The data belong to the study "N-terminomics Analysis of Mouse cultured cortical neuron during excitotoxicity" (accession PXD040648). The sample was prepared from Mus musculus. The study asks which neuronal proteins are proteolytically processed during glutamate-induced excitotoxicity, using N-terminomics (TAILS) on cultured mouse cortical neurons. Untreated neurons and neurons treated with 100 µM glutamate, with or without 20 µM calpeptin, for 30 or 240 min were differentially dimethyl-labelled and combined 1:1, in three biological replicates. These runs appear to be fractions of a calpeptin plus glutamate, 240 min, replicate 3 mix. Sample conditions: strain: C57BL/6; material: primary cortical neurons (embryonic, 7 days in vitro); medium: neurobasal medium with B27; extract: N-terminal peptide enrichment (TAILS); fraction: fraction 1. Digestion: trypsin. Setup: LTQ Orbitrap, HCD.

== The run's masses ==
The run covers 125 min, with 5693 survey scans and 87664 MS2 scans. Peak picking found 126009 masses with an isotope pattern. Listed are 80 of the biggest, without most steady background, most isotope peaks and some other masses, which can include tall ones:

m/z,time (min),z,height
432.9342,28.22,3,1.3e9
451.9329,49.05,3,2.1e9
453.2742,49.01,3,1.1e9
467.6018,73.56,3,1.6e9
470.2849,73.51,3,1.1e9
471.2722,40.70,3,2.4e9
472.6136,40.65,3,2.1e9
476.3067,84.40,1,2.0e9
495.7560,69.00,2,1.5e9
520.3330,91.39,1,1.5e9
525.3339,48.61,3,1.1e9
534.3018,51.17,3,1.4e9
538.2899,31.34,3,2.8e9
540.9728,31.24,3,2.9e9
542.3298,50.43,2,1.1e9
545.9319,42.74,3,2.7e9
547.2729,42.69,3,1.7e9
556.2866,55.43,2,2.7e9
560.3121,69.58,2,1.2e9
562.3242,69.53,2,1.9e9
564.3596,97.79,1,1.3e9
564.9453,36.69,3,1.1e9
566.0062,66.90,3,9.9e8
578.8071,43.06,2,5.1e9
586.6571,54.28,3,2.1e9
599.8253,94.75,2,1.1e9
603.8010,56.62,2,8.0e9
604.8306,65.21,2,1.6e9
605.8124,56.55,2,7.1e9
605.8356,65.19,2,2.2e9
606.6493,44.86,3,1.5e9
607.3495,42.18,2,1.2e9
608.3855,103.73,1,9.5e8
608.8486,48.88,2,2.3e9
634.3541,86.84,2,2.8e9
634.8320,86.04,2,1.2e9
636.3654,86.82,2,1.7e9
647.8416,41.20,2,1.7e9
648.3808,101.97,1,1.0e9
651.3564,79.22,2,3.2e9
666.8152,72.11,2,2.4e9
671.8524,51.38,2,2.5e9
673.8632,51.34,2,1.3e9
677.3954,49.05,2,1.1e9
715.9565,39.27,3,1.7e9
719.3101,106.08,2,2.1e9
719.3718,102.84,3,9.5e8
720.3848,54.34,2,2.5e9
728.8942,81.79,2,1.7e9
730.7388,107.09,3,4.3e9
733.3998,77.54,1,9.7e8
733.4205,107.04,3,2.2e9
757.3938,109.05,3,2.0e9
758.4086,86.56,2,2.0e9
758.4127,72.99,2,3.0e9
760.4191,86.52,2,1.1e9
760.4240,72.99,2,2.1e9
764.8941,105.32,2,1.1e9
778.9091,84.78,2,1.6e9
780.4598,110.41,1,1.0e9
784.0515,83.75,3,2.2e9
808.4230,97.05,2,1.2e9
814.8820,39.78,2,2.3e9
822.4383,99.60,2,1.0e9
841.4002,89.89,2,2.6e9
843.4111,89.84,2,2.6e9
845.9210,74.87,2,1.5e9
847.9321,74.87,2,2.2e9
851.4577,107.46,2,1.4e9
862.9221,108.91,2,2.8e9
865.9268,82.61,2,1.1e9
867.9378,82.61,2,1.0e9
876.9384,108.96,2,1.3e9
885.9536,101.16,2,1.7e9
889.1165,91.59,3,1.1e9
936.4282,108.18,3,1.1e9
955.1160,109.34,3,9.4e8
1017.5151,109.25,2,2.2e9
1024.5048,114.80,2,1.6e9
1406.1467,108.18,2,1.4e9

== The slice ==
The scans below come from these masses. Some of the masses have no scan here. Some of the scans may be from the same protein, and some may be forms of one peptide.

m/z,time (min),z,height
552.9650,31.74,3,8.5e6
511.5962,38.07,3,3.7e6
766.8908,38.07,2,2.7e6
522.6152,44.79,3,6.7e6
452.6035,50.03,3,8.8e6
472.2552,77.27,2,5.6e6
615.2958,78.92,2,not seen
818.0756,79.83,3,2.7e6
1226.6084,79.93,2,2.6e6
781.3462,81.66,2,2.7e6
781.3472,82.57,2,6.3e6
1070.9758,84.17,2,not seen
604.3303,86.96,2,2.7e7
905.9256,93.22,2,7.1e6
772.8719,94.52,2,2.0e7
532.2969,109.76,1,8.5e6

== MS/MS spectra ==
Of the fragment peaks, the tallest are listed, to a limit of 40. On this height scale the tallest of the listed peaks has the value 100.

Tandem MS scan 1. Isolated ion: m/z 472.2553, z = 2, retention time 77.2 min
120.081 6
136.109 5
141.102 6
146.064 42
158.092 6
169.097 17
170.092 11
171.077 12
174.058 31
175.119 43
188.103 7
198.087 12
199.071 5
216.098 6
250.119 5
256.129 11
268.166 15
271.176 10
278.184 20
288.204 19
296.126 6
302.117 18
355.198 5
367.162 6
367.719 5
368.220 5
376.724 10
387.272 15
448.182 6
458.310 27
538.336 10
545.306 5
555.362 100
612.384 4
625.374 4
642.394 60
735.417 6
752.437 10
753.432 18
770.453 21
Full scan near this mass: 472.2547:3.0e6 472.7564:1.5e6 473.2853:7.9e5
Ions assigned: 555.362 = y5 | 642.394 = y6 | 175.119 = y1 | 146.064 = a1 | 174.058 = b1 | 458.310 = y4 | 770.453 = y7 | 278.184 = y5 2+ | 288.204 = y2 | 753.432 = y7-NH3 | 302.117 = b2 | 169.097 = internal-PA | 387.272 = y3 | 268.166 = internal-PAV | 198.087 = internal-QS-H2O | 256.129 = internal-SPA | 376.724 = y7-H2O 2+ | 538.336 = y5-NH3 | 271.176 = y2-NH3 | 752.437 = y7-H2O | 188.103 = internal-QS-CO | 158.092 = y1-NH3 | 216.098 = internal-QS | 141.102 = internal-PA-CO | 355.198 = internal-SPAV | 625.374 = y6-NH3
Likeliest peptide: [+42.0106]-MQSPAVLR
Confidence: confident, 99%

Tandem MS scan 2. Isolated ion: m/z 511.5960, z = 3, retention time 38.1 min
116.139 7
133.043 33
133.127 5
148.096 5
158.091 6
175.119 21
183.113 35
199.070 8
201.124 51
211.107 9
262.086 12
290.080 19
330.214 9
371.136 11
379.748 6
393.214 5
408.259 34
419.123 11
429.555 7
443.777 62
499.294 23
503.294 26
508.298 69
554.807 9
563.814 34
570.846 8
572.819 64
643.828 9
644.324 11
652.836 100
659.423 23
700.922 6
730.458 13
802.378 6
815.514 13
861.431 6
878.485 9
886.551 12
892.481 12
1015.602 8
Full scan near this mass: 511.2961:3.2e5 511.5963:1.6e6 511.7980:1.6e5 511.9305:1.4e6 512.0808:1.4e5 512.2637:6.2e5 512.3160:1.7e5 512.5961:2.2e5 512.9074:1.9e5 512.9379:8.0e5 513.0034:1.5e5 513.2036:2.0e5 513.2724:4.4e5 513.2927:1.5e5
Ions assigned: 652.836 = y12 2+ | 508.298 = y10 2+ | 572.819 = y11 2+ | 443.777 = y9 2+ | 201.124 = a2 | 408.259 = y8 2+ | 563.814 = y11-H2O 2+ | 133.043 = imm(C(cam)) | 503.294 = y5 | 499.294 = y10-H2O 2+ | 659.423 = y6 | 175.119 = y1 | 290.080 = internal-C[+57.0215]E | 815.514 = y8 | 262.086 = internal-C[+57.0215]E-CO | 886.551 = y9 | 419.123 = internal-C[+57.0215]EE | 371.136 = b3-H2O | 644.324 = y12-NH3 2+ | 330.214 = y6 2+ | 211.107 = b2-H2O | 643.828 = y12-H2O 2+ | 158.091 = y1-NH3 | 379.748 = y7 2+
Likeliest peptide: EVC[+57.0215]EEAGVK[+28.0313]GTLGR
Confidence: fairly confident, 90%

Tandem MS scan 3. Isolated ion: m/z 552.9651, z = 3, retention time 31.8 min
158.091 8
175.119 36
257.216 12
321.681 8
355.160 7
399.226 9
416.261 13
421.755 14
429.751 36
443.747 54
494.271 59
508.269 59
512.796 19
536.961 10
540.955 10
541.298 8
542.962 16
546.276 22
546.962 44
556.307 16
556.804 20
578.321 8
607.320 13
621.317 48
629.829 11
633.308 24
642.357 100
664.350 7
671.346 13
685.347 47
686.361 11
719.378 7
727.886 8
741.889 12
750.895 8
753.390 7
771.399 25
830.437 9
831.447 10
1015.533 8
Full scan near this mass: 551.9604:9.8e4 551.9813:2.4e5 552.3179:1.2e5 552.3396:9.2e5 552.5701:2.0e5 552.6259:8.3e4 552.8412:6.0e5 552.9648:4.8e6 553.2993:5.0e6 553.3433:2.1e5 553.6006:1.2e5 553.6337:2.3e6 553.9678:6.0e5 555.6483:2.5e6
Ions assigned: no ion series assigned
Likeliest peptide: not identified

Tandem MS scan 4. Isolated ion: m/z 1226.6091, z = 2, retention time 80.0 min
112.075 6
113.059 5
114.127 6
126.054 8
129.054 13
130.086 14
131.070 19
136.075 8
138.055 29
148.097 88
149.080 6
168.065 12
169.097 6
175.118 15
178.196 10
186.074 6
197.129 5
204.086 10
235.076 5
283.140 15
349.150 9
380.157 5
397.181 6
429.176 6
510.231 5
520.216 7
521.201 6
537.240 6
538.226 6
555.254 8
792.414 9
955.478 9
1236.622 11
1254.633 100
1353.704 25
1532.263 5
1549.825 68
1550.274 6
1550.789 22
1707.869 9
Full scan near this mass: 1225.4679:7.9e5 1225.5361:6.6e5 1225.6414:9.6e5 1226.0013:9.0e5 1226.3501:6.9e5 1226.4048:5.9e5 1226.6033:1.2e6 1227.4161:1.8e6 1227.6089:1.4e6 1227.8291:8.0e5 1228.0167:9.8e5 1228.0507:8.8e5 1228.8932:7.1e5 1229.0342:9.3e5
Ions assigned: 1254.633 = y12 | 1549.825 = y15 | 1353.704 = y13 | 283.140 = internal-PAN | 175.118 = y1 | 1236.622 = y12-H2O | 955.478 = y9 | 1707.869 = y17 | 349.150 = b3 | 792.414 = y8 | 136.075 = imm(Y) | 555.254 = internal-PANNGT | 429.176 = b4-NH3 | 397.181 = internal-PANN | 169.097 = internal-PA | 197.129 = internal-PV
Likeliest peptide: QGYPANNGTPVVPTTYSSSVSGIR
Confidence: fairly confident, 90%

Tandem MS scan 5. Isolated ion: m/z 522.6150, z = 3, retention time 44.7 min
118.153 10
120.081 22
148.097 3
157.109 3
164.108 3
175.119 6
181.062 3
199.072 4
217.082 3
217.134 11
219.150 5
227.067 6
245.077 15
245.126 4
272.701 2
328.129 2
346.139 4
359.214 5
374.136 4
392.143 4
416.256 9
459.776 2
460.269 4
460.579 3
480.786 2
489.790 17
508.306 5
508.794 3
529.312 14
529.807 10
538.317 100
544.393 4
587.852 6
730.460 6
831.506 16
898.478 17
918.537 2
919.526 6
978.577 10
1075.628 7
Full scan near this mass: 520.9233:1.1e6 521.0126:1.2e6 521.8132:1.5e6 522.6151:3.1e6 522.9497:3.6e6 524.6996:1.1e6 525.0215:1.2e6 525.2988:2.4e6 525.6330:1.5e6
Ions assigned: 538.317 = y9 2+ | 120.081 = imm(F) | 489.790 = y8 2+ | 831.506 = y7 | 245.077 = b2 | 529.312 = y9-H2O 2+ | 217.134 = internal-PF-CO | 529.807 = y9-NH3 2+ | 978.577 = y8 | 416.256 = y7 2+ | 1075.628 = y9 | 175.119 = y1 | 730.460 = y6 | 227.067 = b2-H2O | 587.852 = y10 2+ | 392.143 = b3 | 544.393 = y4 | 245.126 = internal-PF | 374.136 = b3-H2O | 217.082 = a2 | 157.109 = y1-H2O | 480.786 = y8-H2O 2+ | 272.701 = y4 2+
Likeliest peptide: EDFVPFTGEK[+28.0313]K[+28.0313]GR
Confidence: fairly confident, 90%

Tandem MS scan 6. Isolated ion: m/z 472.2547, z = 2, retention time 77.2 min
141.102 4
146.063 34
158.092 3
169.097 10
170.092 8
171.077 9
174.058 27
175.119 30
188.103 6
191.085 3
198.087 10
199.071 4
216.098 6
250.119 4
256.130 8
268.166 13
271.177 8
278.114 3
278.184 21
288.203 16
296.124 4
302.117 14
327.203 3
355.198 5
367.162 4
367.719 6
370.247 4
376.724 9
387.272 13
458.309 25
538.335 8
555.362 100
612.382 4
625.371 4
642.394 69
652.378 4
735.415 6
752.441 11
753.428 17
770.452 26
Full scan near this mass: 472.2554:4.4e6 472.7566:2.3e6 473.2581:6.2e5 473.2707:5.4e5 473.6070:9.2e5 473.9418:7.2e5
The same precursor as scan 1 and at about the same time. Shared peaks include scan 1's y1, y2, y3, y4, y5, y5 2+, y6 and y7.
Ions assigned: 555.362 = y5 | 642.394 = y6 | 146.063 = a1 | 175.119 = y1 | 174.058 = b1 | 770.452 = y7 | 458.309 = y4 | 278.184 = y5 2+ | 753.428 = y7-NH3 | 288.203 = y2 | 302.117 = b2 | 387.272 = y3 | 268.166 = internal-PAV | 752.441 = y7-H2O | 198.087 = internal-QS-H2O | 169.097 = internal-PA | 376.724 = y7-H2O 2+ | 271.177 = y2-NH3 | 538.335 = y5-NH3 | 256.130 = internal-SPA | 188.103 = internal-QS-CO | 216.098 = internal-QS | 355.198 = internal-SPAV | 625.371 = y6-NH3 | 370.247 = y3-NH3 | 141.102 = internal-PA-CO | 158.092 = y1-NH3
Likeliest peptide: [+42.0106]-MQSPAVLR
Confidence: confident, 99%

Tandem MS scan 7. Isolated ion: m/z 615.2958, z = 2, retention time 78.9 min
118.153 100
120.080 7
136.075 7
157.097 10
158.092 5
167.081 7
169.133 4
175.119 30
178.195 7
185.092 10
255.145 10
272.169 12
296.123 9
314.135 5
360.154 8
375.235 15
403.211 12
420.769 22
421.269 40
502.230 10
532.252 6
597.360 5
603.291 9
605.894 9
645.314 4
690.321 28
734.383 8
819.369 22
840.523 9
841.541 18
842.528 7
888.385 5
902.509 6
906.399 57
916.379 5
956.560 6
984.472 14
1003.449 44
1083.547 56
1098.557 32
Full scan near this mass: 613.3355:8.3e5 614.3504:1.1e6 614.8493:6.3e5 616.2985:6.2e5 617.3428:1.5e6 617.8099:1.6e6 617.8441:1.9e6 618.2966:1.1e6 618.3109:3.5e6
Ions assigned: 906.399 = y8 | 1003.449 = y9 | 175.119 = y1 | 690.321 = y6 | 819.369 = y7 | 403.211 = y3 | 272.169 = y2 | 255.145 = y2-NH3 | 502.230 = y9 2+ | 603.291 = y5 | 296.123 = internal-PSE-H2O | 532.252 = y4 | 158.092 = y1-NH3 | 888.385 = y8-H2O | 314.135 = internal-PSE
Likeliest peptide: [+42.0106]-ALPSESAEMPR
Confidence: confident, 99%

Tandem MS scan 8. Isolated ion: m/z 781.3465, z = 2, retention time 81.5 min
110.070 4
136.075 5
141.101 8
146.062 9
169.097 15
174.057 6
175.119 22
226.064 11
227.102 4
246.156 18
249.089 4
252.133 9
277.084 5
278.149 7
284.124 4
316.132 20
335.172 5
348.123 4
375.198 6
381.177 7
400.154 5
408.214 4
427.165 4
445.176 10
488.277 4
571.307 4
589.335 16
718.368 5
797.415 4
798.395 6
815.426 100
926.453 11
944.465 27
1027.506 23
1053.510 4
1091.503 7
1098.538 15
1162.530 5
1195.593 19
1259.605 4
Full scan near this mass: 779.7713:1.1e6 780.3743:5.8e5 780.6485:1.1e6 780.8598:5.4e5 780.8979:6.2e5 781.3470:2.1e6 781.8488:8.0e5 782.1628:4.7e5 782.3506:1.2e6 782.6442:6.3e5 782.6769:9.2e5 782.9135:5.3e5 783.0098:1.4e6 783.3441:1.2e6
Ions assigned: 815.426 = y7 | 944.465 = y8 | 1027.506 = y9-CH4SO | 175.119 = y1 | 316.132 = internal-PAM[+15.9949] | 1195.593 = y11-CH4SO | 246.156 = y2 | 589.335 = y5 | 169.097 = internal-PA | 1098.538 = y10-CH4SO | 926.453 = y8-H2O | 445.176 = internal-EPAM[+15.9949] | 146.062 = a1 | 141.101 = internal-PA-CO | 1091.503 = y9 | 798.395 = y7-NH3 | 174.057 = b1 | 375.198 = y3 | 277.084 = internal-M[+15.9949]E | 1162.530 = y10 | 718.368 = y6 | 400.154 = b3 | 348.123 = internal-AM[+15.9949]E | 488.277 = y4 | 249.089 = internal-M[+15.9949]E-CO | 408.214 = y7 2+ | 797.415 = y7-H2O | 1259.605 = y11 | 227.102 = internal-EP
Likeliest peptide: [+42.0106]-MEPAM[+15.9949]EPETLEAR
Confidence: confident, 99%

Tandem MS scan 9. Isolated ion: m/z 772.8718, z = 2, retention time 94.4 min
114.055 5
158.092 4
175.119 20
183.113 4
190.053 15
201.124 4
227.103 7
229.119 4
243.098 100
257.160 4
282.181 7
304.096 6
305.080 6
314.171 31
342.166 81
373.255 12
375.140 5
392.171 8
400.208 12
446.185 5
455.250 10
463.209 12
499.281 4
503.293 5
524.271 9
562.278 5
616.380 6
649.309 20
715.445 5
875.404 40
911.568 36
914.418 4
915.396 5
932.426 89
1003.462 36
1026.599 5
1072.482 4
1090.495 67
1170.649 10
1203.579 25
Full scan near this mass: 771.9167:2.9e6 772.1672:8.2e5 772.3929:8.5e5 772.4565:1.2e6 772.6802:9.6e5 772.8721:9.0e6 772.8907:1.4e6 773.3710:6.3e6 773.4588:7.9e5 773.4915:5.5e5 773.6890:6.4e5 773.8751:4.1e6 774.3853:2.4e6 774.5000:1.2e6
Ions assigned: 243.098 = b2 | 932.426 = y9 | 342.166 = b3 | 1090.495 = y11 | 875.404 = y8 | 1003.462 = y10 | 314.171 = a3 | 1203.579 = y12 | 175.119 = y1 | 649.309 = y6 | 463.209 = y4 | 455.250 = b4 | 524.271 = b5-H2O | 392.171 = y3 | 227.103 = internal-PE | 915.396 = y9-NH3 | 114.055 = b1 | 562.278 = y5 | 446.185 = y4-NH3 | 1072.482 = y11-H2O | 201.124 = internal-LS | 183.113 = internal-LS-H2O | 229.119 = internal-EV | 158.092 = y1-NH3 | 914.418 = y9-H2O
Likeliest peptide: [+42.0106]-AEVLSAGPESVAGC[+57.0215]R
Confidence: confident, 99%

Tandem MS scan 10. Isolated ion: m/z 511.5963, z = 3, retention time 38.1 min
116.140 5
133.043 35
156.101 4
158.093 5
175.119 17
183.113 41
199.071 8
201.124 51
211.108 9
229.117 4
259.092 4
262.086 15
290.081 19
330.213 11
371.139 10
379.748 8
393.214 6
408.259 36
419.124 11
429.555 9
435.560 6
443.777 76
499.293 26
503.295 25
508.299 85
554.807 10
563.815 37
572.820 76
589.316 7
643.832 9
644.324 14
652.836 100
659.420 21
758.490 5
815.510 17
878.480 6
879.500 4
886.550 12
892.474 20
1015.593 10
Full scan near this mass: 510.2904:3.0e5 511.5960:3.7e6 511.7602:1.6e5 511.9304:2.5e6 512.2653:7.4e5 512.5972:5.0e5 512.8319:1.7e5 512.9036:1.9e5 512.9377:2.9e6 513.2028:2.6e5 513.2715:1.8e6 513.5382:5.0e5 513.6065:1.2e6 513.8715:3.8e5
The same precursor as scan 2 and at about the same time. Shared peaks include that scan's y7 2+, y8, y8 2+, y9, y9 2+, y10 2+, y11 2+ and y12 2+.
Ions assigned: 652.836 = y12 2+ | 508.299 = y10 2+ | 572.820 = y11 2+ | 443.777 = y9 2+ | 201.124 = a2 | 563.815 = y11-H2O 2+ | 408.259 = y8 2+ | 133.043 = imm(C(cam)) | 499.293 = y10-H2O 2+ | 503.295 = y5 | 659.420 = y6 | 290.081 = internal-C[+57.0215]E | 175.119 = y1 | 815.510 = y8 | 262.086 = internal-C[+57.0215]E-CO | 644.324 = y12-NH3 2+ | 886.550 = y9 | 330.213 = y6 2+ | 419.124 = internal-C[+57.0215]EE | 1015.593 = y10 | 371.139 = b3-H2O | 211.108 = b2-H2O | 643.832 = y12-H2O 2+ | 379.748 = y7 2+ | 435.560 = y12 3+ | 158.093 = y1-NH3 | 758.490 = y7 | 259.092 = internal-EE | 229.117 = b2
Likeliest peptide: EVC[+57.0215]EEAGVK[+28.0313]GTLGR
Confidence: fairly confident, 90%

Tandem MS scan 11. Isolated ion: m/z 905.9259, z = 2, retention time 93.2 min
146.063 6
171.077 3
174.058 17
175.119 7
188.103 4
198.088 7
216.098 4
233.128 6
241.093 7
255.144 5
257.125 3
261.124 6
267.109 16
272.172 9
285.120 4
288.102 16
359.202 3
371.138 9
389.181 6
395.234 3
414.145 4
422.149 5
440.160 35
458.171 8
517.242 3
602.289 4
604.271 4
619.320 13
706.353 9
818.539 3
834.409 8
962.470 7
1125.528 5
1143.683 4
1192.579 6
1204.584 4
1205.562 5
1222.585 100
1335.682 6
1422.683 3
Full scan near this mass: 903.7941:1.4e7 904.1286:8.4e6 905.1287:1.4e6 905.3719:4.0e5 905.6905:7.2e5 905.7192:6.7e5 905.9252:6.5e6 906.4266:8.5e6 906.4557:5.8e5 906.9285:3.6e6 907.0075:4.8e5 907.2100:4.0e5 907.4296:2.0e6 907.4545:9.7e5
Ions assigned: 1222.585 = y10 | 174.058 = b1 | 288.102 = b2 | 619.320 = y5 | 706.353 = y6 | 272.172 = y2 | 371.138 = b3-H2O | 834.409 = y7 | 458.171 = b4-H2O | 198.088 = internal-NT-H2O | 962.470 = y8 | 175.119 = y1 | 233.128 = internal-PY-CO | 146.063 = a1 | 389.181 = internal-PYQ | 1335.682 = y11 | 261.124 = internal-PY | 255.144 = y2-NH3 | 1125.528 = y9 | 1205.562 = y10-NH3 | 604.271 = internal-PYQQS | 1204.584 = y10-H2O | 602.289 = y5-NH3 | 216.098 = internal-NT | 188.103 = internal-NT-CO | 517.242 = internal-PYQQ | 359.202 = y3 | 257.125 = internal-QQ
Likeliest peptide: [+42.0106]-MNTSIPYQQSPYSPR
Confidence: confident, 99%

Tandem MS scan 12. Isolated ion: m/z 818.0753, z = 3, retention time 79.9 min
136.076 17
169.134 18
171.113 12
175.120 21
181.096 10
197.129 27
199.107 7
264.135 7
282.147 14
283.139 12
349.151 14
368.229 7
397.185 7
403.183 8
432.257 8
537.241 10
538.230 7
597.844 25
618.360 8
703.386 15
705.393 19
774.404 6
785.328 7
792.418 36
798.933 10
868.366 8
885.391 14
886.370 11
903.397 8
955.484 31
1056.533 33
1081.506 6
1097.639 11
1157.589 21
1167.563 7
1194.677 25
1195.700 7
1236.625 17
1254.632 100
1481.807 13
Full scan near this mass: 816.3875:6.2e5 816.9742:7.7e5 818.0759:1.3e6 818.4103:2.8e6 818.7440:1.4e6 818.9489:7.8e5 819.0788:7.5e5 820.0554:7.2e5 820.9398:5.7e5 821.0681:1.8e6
Same neutral mass as scan 4, in a different charge state and at about the same time. Recurring here: scan 4's b3, y1, y8, y9 and y12.
Ions assigned: 1254.632 = y12 | 792.418 = y8 | 1056.533 = y10 | 955.484 = y9 | 197.129 = internal-PV | 1157.589 = y11 | 175.120 = y1 | 705.393 = y7 | 169.134 = internal-PV-CO | 136.076 = imm(Y) | 1236.625 = y12-H2O | 885.391 = b9-H2O | 349.151 = b3 | 283.139 = internal-PAN | 171.113 = internal-GI | 886.370 = b9-NH3 | 181.096 = internal-TP-H2O | 618.360 = y6 | 432.257 = y4 | 903.397 = b9 | 785.328 = b8-NH3 | 199.107 = internal-TP | 397.185 = internal-PANN | 774.404 = y8-H2O | 1081.506 = b11-H2O
Likeliest peptide: QGYPANNGTPVVPTTYSSSVSGIR
Confidence: fairly confident, 90%

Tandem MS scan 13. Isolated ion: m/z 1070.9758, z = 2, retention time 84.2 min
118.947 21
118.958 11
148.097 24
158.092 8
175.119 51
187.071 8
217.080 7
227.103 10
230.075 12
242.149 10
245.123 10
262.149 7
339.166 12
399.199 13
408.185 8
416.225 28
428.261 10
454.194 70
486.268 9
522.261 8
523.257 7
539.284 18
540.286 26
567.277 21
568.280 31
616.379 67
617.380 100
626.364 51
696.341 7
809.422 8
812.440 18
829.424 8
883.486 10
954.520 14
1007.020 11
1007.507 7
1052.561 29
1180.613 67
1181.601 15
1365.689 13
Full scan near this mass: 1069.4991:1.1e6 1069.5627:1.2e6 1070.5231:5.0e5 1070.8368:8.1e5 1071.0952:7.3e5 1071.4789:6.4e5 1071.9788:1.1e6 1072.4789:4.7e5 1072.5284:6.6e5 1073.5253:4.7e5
Ions assigned: 1180.613 = y11 | 175.119 = y1 | 626.364 = y6 | 416.225 = y4 | 812.440 = y7 | 954.520 = y9 | 1365.689 = y13 | 399.199 = y4-NH3 | 883.486 = y8 | 158.092 = y1-NH3 | 217.080 = a2
Likeliest peptide: EDGESEEGQPEAAWPLPSGR
Confidence: fairly confident, 90%

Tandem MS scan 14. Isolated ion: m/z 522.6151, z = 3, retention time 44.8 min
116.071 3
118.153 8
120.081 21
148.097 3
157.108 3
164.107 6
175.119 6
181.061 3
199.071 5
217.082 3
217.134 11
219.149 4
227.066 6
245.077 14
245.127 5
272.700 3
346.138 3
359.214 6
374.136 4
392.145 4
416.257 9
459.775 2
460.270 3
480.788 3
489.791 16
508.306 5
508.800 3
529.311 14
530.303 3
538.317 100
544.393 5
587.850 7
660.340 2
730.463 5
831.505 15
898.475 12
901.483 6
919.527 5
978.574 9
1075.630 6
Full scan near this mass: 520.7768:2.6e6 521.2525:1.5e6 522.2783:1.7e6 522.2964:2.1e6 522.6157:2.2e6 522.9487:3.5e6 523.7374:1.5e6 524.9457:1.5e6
Same precursor as scan 5 and at about the same time. Shared peaks include scan 5's y6, y7, y7 2+, y8, y8 2+, y9, y9 2+ and y10 2+.
Ions assigned: 538.317 = y9 2+ | 120.081 = imm(F) | 489.791 = y8 2+ | 831.505 = y7 | 245.077 = b2 | 529.311 = y9-H2O 2+ | 217.134 = internal-PF-CO | 416.257 = y7 2+ | 978.574 = y8 | 587.850 = y10 2+ | 227.066 = b2-H2O | 1075.630 = y9 | 175.119 = y1 | 730.463 = y6 | 544.393 = y4 | 245.127 = internal-PF | 392.145 = b3 | 374.136 = b3-H2O | 272.700 = y4 2+ | 157.108 = y1-H2O | 217.082 = a2 | 480.788 = y8-H2O 2+
Likeliest peptide: EDFVPFTGEK[+28.0313]K[+28.0313]GR
Confidence: fairly confident, 90%

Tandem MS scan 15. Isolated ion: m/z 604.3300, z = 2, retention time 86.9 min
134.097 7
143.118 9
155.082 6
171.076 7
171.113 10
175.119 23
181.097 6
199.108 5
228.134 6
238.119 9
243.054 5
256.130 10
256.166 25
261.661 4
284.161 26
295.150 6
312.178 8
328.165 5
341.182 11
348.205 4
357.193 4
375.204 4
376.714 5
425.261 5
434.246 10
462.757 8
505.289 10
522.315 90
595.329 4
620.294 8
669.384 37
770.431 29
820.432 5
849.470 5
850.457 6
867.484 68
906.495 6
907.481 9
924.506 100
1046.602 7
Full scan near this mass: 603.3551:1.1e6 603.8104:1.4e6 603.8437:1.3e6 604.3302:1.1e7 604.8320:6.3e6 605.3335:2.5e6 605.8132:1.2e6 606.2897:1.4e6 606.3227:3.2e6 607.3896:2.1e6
Ions assigned: 924.506 = y8 | 522.315 = y4 | 867.484 = y7 | 669.384 = y5 | 770.431 = y6 | 284.161 = b3 | 256.166 = a3 | 175.119 = y1 | 341.182 = b4 | 505.289 = y4-NH3 | 434.246 = y7 2+ | 256.130 = internal-GPT | 171.113 = internal-GL | 143.118 = internal-GL-CO | 238.119 = internal-GPT-H2O | 907.481 = y8-NH3 | 462.757 = y8 2+ | 312.178 = y2 | 171.076 = b2 | 228.134 = internal-GLG | 906.495 = y8-H2O | 181.097 = internal-PT-H2O | 155.082 = internal-GP | 295.150 = y2-NH3 | 850.457 = y7-NH3 | 376.714 = y6-H2O 2+ | 199.108 = internal-PT | 425.261 = y3 | 849.470 = y7-H2O | 595.329 = prec-H2O 2+ | 348.205 = internal-PLH
Likeliest peptide: [+42.0106]-AGLGPTFPLHR
Confidence: confident, 99%

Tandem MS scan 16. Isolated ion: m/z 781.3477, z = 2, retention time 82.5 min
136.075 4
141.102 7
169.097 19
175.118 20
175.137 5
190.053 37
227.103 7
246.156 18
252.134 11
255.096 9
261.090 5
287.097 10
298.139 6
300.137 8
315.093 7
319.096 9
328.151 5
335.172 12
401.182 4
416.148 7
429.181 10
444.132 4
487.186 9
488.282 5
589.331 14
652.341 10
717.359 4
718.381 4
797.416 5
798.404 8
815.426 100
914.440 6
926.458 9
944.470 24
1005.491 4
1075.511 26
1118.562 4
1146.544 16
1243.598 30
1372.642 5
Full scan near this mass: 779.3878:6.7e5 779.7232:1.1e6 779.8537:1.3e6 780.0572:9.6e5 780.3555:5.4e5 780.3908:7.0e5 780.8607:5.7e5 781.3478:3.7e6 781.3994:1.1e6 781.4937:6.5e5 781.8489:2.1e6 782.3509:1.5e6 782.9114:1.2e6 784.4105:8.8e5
Same precursor as scan 8. A modification may sit on another residue here, which would move the fragments between the two sites. Recurring here: scan 8's y1, y2, y4, y5, y7 and y8.
Ions assigned: 815.426 = y7 | 190.053 = b1 | 1243.598 = y11 | 1075.511 = y9 | 944.470 = y8 | 175.118 = y1 | 169.097 = internal-PA | 246.156 = y2 | 1146.544 = y10 | 589.331 = y5 | 429.181 = internal-EPAM | 255.096 = b2-CH4SO | 926.458 = y8-H2O | 319.096 = b2 | 487.186 = b4 | 798.404 = y7-NH3 | 300.137 = internal-PAM | 141.102 = internal-PA-CO | 416.148 = b3 | 227.103 = internal-EP | 298.139 = internal-EPA | 261.090 = internal-ME | 488.282 = y4 | 328.151 = internal-PET | 1372.642 = y12 | 797.416 = y7-H2O
Likeliest peptide: [+42.0106]-M[+15.9949]EPAMEPETLEAR
Confidence: confident, 99%

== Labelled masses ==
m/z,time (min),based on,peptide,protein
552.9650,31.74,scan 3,unknown,-
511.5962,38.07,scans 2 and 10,EVC[+57.0215]EEAGVK[+28.0313]GTLGR,Nudt3
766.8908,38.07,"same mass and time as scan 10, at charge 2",EVC[+57.0215]EEAGVK[+28.0313]GTLGR,Nudt3
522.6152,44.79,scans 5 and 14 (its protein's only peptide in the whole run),EDFVPFTGEK[+28.0313]K[+28.0313]GR,Tmod2 (rests on one peptide)
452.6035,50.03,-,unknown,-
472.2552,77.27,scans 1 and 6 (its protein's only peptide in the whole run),[+42.0106]-MQSPAVLR,Hs1bp3 (rests on one peptide)
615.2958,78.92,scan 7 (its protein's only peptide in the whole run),[+42.0106]-ALPSESAEMPR,Ampd3 (rests on one peptide)
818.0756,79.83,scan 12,QGYPANNGTPVVPTTYSSSVSGIR,Nudt3
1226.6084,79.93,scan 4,QGYPANNGTPVVPTTYSSSVSGIR,Nudt3
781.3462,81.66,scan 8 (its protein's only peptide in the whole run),[+42.0106]-MEPAM[+15.9949]EPETLEAR,Gga1 (rests on one peptide)
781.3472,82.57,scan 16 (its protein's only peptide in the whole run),[+42.0106]-M[+15.9949]EPAMEPETLEAR,Gga1 (rests on one peptide)
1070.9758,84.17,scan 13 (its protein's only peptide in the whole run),EDGESEEGQPEAAWPLPSGR,Scrib (rests on one peptide)
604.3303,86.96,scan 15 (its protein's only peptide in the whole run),[+42.0106]-AGLGPTFPLHR,Ankrd13d (rests on one peptide)
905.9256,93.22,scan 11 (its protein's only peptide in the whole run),[+42.0106]-MNTSIPYQQSPYSPR,Ablim3 (rests on one peptide)
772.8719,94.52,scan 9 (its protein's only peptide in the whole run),[+42.0106]-AEVLSAGPESVAGC[+57.0215]R,Exosc3 (rests on one peptide)
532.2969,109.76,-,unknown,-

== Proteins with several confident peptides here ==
- Scans 2, 4, 10 and 12: 2 peptides of Diphosphoinositol polyphosphate phosphohydrolase 1 (Nudt3, Q9JI46). These scans cover residues 66-79 and 145-168 of its 168 residues.